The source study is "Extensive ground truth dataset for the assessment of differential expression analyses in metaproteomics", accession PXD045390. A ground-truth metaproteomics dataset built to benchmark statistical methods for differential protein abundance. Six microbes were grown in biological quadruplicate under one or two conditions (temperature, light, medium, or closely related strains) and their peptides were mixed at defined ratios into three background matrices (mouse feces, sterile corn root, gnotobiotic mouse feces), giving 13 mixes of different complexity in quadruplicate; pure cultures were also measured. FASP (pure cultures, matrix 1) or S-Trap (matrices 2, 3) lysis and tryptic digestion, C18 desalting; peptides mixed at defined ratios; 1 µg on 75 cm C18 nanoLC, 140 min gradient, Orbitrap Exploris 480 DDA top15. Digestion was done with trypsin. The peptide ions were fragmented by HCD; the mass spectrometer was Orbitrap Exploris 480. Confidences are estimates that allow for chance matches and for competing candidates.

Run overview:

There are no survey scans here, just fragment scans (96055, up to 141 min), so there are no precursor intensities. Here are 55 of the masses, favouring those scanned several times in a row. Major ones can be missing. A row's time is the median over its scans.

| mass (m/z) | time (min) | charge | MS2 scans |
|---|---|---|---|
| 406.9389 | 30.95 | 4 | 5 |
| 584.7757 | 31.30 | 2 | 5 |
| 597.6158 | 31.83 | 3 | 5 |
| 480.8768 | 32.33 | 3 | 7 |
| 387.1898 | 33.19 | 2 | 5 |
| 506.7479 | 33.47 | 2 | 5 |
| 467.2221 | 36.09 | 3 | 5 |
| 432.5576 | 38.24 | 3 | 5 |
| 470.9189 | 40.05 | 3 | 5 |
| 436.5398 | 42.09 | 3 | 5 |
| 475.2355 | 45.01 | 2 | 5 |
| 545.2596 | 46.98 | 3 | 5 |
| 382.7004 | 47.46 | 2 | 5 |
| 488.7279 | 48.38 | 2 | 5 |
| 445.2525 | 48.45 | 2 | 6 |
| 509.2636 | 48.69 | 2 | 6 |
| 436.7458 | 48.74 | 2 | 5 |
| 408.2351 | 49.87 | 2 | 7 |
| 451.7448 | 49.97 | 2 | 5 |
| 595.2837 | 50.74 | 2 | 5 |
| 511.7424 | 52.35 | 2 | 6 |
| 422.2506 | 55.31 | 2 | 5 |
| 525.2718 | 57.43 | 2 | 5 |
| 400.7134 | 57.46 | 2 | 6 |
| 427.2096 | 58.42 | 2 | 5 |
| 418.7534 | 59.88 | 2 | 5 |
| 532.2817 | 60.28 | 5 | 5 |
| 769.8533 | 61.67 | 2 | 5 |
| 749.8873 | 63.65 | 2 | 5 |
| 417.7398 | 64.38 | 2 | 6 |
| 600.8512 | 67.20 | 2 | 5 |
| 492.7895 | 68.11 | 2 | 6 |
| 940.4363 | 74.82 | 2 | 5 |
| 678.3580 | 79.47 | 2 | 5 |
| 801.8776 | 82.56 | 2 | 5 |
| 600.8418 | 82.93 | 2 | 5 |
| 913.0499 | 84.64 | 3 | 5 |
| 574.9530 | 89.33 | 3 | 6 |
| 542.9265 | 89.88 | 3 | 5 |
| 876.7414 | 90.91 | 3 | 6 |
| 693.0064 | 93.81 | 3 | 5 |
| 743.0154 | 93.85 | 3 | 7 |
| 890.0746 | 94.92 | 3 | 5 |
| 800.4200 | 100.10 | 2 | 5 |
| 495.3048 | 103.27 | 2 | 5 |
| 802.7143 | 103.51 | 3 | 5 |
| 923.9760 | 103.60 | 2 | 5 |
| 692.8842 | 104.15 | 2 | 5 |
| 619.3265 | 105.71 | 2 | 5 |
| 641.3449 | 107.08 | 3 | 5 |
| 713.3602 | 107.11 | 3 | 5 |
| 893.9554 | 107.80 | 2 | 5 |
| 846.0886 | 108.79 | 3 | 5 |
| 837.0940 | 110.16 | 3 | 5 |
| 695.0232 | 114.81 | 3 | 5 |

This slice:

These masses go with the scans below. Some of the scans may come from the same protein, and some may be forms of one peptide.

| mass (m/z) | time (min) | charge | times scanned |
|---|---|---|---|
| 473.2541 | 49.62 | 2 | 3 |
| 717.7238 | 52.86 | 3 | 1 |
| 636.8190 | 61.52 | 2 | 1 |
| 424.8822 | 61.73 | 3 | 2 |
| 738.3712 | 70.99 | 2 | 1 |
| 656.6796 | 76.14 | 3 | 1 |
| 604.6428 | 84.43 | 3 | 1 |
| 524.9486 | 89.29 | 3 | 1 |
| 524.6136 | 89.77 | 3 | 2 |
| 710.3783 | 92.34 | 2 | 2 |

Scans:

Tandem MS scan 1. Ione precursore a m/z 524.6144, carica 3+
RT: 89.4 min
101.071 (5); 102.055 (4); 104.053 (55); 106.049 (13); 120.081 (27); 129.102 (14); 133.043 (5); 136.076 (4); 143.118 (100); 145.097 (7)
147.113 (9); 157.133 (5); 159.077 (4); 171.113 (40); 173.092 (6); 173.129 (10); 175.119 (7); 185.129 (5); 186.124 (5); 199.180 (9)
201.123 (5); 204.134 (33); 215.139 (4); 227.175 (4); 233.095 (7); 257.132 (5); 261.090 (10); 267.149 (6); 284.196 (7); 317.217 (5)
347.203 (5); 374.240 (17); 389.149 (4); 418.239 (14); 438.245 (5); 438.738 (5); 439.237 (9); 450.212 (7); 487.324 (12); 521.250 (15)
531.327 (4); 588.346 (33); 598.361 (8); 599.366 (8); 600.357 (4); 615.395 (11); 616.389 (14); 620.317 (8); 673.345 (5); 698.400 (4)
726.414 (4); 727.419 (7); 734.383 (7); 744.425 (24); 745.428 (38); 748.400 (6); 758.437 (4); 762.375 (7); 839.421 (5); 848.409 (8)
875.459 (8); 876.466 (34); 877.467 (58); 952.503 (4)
Matched peaks: {"y1": 175.119, "y4": 450.212, "y5": 521.250, "y6": 620.317, "b2": 173.092, "b7": 839.421, "a2": 145.097, "imm(M)": 104.053, "imm(F)": 120.081, "imm(Y)": 136.076}
Potential peptides:
1. TAFLKDYLVASGMR (prob. 90%)
Source protein: NH(3)-dependent NAD(+) synthetase (nadE2, Q1MJN1, Rhizobium johnstonii)
Another precursor seems to contribute: GLMEQLGIGK, charge 2, m/z 523.29; its peaks: y1 147.113, b2 171.113, y2 204.134, y3 317.217, y4 374.240, y5 487.324, y7 744.425, y8 875.459

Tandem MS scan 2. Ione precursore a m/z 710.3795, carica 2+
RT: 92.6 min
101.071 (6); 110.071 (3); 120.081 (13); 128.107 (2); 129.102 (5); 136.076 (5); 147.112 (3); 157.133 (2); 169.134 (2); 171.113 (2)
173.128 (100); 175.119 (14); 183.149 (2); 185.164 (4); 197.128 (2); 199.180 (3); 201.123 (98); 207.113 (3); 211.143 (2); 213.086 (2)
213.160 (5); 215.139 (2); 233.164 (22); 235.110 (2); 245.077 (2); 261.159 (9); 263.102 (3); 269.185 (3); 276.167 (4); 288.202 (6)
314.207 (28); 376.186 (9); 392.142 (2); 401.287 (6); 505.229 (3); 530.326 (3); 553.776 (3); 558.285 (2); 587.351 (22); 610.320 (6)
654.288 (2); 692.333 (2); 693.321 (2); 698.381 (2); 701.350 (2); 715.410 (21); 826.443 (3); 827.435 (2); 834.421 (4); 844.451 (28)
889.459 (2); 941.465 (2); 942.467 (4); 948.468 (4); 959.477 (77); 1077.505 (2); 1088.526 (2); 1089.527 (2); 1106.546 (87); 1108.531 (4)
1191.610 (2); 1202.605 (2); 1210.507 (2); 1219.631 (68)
Matched peaks: {"y1": 175.119, "y2": 288.202, "y3": 401.287, "y4": 530.326, "y5": 587.351, "y6": 715.410, "y7": 844.451, "y8": 959.477, "y9": 1106.546, "y9++": 553.776, "y10": 1219.631, "y10++": 610.320, "b2": 201.123, "b3": 314.207, "y6-NH3": 698.381, "y7-H2O": 826.443, "y8-H2O": 941.465, "y9-H2O": 1088.526, "y9-NH3": 1089.527, "y10-NH3": 1202.605, "a2": 173.128, "internal VL-CO": 185.164, "internal VL": 213.160, "internal LF-CO": 233.164, "internal DE": 245.077, "internal LF": 261.159, "internal FD": 263.102, "internal LFD": 376.186, "internal FDE": 392.142, "internal LFDE": 505.229, "imm(Q)": 101.071, "imm(F)": 120.081}
Potential peptides:
1. TVLFDEQGEIIR (prob. 99%)
Source protein: NH(3)-dependent NAD(+) synthetase (nadE2, Q1MJN1, Rhizobium johnstonii)

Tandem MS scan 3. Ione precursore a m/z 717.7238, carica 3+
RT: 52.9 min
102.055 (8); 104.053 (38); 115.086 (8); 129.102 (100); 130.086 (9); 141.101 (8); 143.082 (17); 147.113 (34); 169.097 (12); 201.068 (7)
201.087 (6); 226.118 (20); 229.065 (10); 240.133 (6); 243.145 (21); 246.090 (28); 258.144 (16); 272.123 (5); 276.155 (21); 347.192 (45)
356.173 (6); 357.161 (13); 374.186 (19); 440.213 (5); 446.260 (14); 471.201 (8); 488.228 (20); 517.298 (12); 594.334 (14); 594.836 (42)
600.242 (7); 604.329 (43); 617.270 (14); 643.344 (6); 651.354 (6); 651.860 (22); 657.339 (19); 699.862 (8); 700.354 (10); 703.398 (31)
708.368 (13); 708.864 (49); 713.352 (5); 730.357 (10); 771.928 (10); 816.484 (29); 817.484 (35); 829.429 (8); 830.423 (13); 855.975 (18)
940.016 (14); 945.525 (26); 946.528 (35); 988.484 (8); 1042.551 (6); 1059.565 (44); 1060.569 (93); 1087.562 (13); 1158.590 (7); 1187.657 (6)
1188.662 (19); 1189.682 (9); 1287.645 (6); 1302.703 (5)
Matched peaks: no ion series assigned
Potential peptides: unidentified
Part of the spectrum fits: MNKNELVSAVAEK, charge 2, m/z 716.88; its peaks: y1 147.113, b2 246.090, y2 276.155, y3 347.192, b3 374.186, y4 446.260, b4 488.228, y5 517.298, y6 604.329, b5 617.270, y7 703.398, b6 730.357, y8 816.484, b7 829.429, y9 945.525, y10 1059.565, y11 1187.657

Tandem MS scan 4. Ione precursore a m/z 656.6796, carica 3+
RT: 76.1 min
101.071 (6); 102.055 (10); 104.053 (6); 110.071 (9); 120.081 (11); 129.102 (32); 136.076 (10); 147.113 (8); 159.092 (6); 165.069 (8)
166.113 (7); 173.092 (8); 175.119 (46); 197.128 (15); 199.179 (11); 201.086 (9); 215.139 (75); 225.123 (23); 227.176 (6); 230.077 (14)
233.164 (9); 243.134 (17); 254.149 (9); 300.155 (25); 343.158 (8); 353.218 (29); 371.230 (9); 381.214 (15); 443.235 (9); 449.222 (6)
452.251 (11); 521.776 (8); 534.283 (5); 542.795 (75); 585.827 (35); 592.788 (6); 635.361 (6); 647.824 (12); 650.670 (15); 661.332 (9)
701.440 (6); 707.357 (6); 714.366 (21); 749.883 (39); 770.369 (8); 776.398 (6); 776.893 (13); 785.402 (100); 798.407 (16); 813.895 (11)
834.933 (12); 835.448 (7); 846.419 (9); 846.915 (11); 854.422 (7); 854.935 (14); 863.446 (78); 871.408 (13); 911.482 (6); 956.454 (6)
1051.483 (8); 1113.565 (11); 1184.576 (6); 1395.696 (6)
Matched peaks: {"y1": 175.119, "y2++": 166.113, "y8++": 542.795, "y11++": 714.366, "y12++": 749.883, "y13++": 785.402, "y14++": 834.933, "y15++": 863.446, "b2": 243.134, "b3": 300.155, "y3-NH3": 443.235, "y8-NH3++": 534.283, "y13-H2O++": 776.398, "y13-NH3++": 776.893, "y15-NH3++": 854.935, "y16-NH3++": 911.482, "b2-H2O": 225.123, "b4-H2O": 381.214, "b5-H2O": 452.251, "a1": 102.055, "a2": 215.139, "precursor-H2O+++": 650.670}
Potential peptides:
1. ELGVAADIDPEREIERR (prob. 99%)
Source protein: NH(3)-dependent NAD(+) synthetase (nadE2, Q1MJN1, Rhizobium johnstonii)
Another precursor seems to contribute: NDLSGNAILDGTHPEM[+15.9949]IR, charge 3, m/z 656.98; its peaks: b2 230.077, b3 343.158, y5 661.332, y8 956.454, y10 1184.576

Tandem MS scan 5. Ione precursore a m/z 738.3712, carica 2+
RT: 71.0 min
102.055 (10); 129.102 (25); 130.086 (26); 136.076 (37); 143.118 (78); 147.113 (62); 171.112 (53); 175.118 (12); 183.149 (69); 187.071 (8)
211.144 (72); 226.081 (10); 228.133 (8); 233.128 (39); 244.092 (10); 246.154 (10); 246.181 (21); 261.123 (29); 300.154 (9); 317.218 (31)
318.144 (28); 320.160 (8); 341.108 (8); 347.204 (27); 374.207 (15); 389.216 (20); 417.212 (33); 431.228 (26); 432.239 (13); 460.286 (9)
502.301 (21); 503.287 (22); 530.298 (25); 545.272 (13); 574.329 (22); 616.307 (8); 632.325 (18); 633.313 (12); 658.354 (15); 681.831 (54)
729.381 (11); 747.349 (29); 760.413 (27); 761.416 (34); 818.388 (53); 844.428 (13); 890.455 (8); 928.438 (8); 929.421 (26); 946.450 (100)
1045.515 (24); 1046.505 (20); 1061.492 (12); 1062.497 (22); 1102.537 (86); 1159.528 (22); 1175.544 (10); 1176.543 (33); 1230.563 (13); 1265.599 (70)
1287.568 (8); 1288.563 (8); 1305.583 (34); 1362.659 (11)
Matched peaks: {"y1": 147.113, "y2": 246.181, "y3": 317.218, "y5": 503.287, "y6": 632.325, "y7": 747.349, "y8": 818.388, "y9": 946.450, "y10": 1045.515, "y11": 1102.537, "y12": 1265.599, "y13": 1362.659, "y13++": 681.831, "b2": 211.144, "b3": 374.207, "b4": 431.228, "b5": 530.298, "b6": 658.354, "b8": 844.428, "b11": 1159.528, "b12": 1230.563, "y1-H2O": 129.102, "y1-NH3": 130.086, "y9-H2O": 928.438, "y9-NH3": 929.421, "a2": 183.149, "a5": 502.301, "internal AD": 187.071, "internal VQ": 228.133, "internal PY-CO": 233.128, "internal PY": 261.123, "internal PYG": 318.144, "internal YGV": 320.160, "internal PYGV": 417.212, "internal PYGVQ": 545.272, "internal PYGVQA": 616.307, "imm(E)": 102.055, "imm(Y)": 136.076}
Potential peptides:
1. LPYGVQADEADAVK (prob. 99%)
Source protein: NH(3)-dependent NAD(+) synthetase (nadE2, Q1MJN1, Rhizobium johnstonii)
Another precursor seems to contribute: AVENDGEWNLTAR, charge 2, m/z 737.85; its peaks: b2 171.112, y1 175.118, y2 246.154, b3 300.154, y3 347.204, y4 460.286, y5 574.329, y6 760.413, y10 1175.544

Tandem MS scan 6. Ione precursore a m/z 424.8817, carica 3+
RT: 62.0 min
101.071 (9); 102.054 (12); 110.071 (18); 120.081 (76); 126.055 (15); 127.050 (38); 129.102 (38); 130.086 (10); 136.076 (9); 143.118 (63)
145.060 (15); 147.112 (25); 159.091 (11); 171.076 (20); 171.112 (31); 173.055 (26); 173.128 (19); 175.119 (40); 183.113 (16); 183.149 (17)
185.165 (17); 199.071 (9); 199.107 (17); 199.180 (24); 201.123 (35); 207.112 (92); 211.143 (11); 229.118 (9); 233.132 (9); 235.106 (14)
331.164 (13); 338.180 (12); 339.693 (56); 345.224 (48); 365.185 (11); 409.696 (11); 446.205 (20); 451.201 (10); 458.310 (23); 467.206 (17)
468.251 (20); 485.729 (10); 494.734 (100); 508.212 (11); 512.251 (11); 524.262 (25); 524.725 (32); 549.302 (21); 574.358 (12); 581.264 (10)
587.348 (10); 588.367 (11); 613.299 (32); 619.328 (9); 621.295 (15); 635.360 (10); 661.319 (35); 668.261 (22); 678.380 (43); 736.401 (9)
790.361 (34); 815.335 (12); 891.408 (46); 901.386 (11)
Matched peaks: {"y1": 175.119, "y3": 345.224, "y4": 458.310, "b7": 668.261, "b8": 815.335, "imm(E)": 102.054, "imm(H)": 110.071, "imm(F)": 120.081}
Potential peptides:
1. DSGHAAEFIAVR (prob. 90%)
Source protein: NH(3)-dependent NAD(+) synthetase (nadE2, Q1MJN1, Rhizobium johnstonii)
Another precursor seems to contribute: GDLPTEHWYR, charge 3, m/z 425.20; its peaks: b2 173.055, y2 338.180, y3 524.262, y4 661.319, y5 790.361, y6 891.408

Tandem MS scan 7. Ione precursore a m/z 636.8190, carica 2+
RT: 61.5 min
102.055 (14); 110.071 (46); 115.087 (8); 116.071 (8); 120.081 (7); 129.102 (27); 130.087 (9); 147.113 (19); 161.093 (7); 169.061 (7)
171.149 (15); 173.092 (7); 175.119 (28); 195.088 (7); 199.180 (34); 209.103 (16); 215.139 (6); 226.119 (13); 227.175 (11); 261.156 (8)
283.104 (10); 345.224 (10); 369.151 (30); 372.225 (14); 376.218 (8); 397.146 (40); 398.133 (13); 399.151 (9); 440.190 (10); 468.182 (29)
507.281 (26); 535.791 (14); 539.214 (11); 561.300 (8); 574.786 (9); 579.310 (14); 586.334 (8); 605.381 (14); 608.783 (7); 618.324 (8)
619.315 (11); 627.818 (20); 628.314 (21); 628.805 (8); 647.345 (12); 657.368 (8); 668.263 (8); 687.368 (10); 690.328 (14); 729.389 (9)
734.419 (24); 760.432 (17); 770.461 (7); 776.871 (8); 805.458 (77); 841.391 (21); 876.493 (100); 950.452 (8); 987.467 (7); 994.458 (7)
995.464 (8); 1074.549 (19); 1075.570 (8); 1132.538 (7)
Same neutral mass as scan 6, in a different charge state and at about the same time. Shared peaks include scan 6's b7, y1 and y3.
Matched peaks: {"y1": 175.119, "y3": 345.224, "y5": 605.381, "y6": 734.419, "y7": 805.458, "y8": 876.493, "y9++": 507.281, "y10++": 535.791, "y11++": 579.310, "b4": 397.146, "b5": 468.182, "b7": 668.263, "a4": 369.151, "a5": 440.190, "precursor-H2O++": 627.818, "internal GH": 195.088, "internal HA": 209.103, "imm(E)": 102.055, "imm(H)": 110.071, "imm(F)": 120.081, "precursor-H2O++ M+1": 628.314}
Potential peptides:
1. DSGHAAEFIAVR (prob. 99%)
Source protein: NH(3)-dependent NAD(+) synthetase (nadE2, Q1MJN1, Rhizobium johnstonii)

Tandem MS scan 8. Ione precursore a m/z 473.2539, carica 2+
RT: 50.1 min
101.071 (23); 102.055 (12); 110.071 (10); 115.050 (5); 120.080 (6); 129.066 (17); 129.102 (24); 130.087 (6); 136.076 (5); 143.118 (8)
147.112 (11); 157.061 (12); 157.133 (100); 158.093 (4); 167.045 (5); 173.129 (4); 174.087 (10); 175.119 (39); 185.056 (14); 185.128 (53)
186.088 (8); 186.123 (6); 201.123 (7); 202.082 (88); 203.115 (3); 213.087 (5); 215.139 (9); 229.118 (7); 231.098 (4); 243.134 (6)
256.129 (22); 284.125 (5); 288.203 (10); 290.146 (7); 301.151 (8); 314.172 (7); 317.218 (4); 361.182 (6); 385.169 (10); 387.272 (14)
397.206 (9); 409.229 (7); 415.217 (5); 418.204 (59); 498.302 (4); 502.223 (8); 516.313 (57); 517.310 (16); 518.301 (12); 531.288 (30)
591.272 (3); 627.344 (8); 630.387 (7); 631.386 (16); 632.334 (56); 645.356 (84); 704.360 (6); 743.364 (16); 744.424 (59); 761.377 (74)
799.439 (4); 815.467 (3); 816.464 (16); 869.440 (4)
Matched peaks: {"y1": 175.119, "y2": 290.146, "y3": 361.182, "y4": 418.204, "y5": 531.288, "y6": 632.334, "y7": 761.377, "b2": 185.128, "b3": 314.172, "b4": 415.217, "y1-NH3": 158.093, "y7-H2O": 743.364, "b4-H2O": 397.206, "a2": 157.133, "imm(E)": 102.055}
Potential peptides:
1. ALETIGADR (prob. 99%)
Source protein: NH(3)-dependent NAD(+) synthetase (nadE2, Q1MJN1, Rhizobium johnstonii)

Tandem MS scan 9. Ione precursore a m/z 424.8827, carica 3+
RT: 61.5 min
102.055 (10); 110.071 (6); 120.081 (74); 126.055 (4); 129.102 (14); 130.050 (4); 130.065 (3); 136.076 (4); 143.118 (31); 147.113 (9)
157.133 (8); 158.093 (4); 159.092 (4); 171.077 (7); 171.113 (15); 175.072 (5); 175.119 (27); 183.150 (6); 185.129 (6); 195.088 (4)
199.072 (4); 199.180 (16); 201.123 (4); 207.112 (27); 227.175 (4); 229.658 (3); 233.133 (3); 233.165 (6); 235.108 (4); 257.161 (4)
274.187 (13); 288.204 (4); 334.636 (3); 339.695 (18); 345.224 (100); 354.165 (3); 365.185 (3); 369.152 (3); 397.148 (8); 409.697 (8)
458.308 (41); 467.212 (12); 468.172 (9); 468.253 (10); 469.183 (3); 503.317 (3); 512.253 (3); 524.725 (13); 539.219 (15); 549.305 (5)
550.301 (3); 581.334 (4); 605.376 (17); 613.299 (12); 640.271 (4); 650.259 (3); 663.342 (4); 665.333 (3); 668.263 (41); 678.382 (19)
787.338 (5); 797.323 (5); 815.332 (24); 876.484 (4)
Same neutral mass as scan 7, at another charge and at about the same time. Recurring here: that scan's b4, b7, y1, y3 and y5.
Matched peaks: {"y1": 175.119, "y2": 274.187, "y3": 345.224, "y4": 458.308, "y4++": 229.658, "y5": 605.376, "b4": 397.148, "b6": 539.219, "b7": 668.263, "b7++": 334.636, "b8": 815.332, "y1-NH3": 158.093, "y2-NH3": 257.161, "b8-H2O": 797.323, "a2": 175.072, "a4": 369.152, "a7": 640.271, "a8": 787.338, "internal AV-CO": 143.118, "internal IA-CO": 157.133, "internal AV": 171.113, "internal IA": 185.129, "internal GH": 195.088, "imm(E)": 102.055, "imm(H)": 110.071, "imm(F)": 120.081}
Potential peptides:
1. DSGHAAEFIAVR (prob. 99%)
Source protein: NH(3)-dependent NAD(+) synthetase (nadE2, Q1MJN1, Rhizobium johnstonii)

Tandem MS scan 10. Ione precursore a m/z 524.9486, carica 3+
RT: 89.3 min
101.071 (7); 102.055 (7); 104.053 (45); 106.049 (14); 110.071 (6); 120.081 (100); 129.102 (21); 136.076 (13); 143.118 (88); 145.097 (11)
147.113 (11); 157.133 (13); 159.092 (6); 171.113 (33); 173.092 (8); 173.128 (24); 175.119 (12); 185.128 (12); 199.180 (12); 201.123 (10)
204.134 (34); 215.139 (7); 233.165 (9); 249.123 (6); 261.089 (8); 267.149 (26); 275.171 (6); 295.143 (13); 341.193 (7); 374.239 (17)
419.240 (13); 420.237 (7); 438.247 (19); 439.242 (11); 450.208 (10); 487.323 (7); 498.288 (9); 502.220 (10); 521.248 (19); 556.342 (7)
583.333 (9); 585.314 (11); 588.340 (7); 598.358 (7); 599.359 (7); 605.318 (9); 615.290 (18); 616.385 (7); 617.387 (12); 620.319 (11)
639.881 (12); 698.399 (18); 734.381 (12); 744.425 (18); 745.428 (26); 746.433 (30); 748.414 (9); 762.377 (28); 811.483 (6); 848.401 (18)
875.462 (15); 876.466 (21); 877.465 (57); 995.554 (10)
Matched peaks: {"y1": 175.119, "y4": 450.208, "y5": 521.248, "y6": 620.319, "b2": 173.092, "b11++": 605.318, "a2": 145.097, "imm(M)": 104.053, "imm(F)": 120.081, "imm(Y)": 136.076}
Potential peptides:
1. TAFLKDYLVASGMR with an M+1 precursor (prob. 75%)
Source protein: NH(3)-dependent NAD(+) synthetase (nadE2, Q1MJN1, Rhizobium johnstonii), if the peptide is right

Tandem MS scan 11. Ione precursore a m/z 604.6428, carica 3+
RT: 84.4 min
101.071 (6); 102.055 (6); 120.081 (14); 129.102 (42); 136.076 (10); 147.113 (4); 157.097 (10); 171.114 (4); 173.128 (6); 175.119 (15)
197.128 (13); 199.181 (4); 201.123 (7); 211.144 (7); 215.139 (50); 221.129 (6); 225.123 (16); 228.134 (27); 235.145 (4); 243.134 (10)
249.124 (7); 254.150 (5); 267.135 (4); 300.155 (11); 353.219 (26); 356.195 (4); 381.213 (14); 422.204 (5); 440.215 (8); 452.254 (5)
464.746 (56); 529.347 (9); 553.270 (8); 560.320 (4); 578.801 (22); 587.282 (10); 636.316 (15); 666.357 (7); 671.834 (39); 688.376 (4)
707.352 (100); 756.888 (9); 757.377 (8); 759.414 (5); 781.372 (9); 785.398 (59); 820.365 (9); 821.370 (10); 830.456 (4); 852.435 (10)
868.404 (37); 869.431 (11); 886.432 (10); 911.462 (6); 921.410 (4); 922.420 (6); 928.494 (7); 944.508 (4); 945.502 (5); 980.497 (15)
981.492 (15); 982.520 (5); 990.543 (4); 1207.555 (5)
Against scan 4, the neutral mass is about 156.11 Da lighter. The peaks in common include scan 4's b2, b3 and y1. Moved by the same mass, divided by the ion's charge: that scan's y8++ to 464.746 (y7++ here), y11++ to 636.316 (y10++ here), y12++ to 671.834 (y11++ here), y13++ to 707.352 (y12++ here), y14++ to 756.888 (y13++ here).
Matched peaks: {"y1": 175.119, "y7++": 464.746, "y9++": 578.801, "y10++": 636.316, "y11++": 671.834, "y12++": 707.352, "y13++": 756.888, "y14++": 785.398, "b2": 243.134, "b3": 300.155, "b10": 981.492, "y7-NH3": 911.462, "b2-H2O": 225.123, "b4-H2O": 381.213, "b5-H2O": 452.254, "a1": 102.055, "a2": 215.139, "internal GV-CO": 129.102, "internal GV": 157.097, "internal LG": 171.114, "internal GVA": 228.134}
Potential peptides:
1. ELGVAADIDPEREIER (prob. 99%)
Source protein: NH(3)-dependent NAD(+) synthetase (nadE2, Q1MJN1, Rhizobium johnstonii)

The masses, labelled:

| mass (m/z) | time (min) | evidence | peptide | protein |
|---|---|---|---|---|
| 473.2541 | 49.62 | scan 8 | ALETIGADR | nadE2 |
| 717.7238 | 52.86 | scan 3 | no label | - |
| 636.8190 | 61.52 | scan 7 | DSGHAAEFIAVR | nadE2 |
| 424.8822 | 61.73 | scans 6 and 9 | DSGHAAEFIAVR | nadE2 |
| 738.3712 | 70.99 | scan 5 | LPYGVQADEADAVK | nadE2 |
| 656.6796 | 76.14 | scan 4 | ELGVAADIDPEREIERR | nadE2 |
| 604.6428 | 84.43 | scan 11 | ELGVAADIDPEREIER | nadE2 |
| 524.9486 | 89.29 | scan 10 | TAFLKDYLVASGMR with an M+1 precursor (uncertain) | nadE2, if the peptide is right |
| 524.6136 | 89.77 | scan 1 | TAFLKDYLVASGMR | nadE2 |
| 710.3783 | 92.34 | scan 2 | TVLFDEQGEIIR | nadE2 |

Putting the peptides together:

- Scans 1, 2, 4, 5, 6, 7, 8, 9 and 11: 7 peptides of NH(3)-dependent NAD(+) synthetase (nadE2, Q1MJN1, Rhizobium johnstonii). These scans cover residues 2-44 and 72-106 of its 277 residues. Scan 10 may belong here too.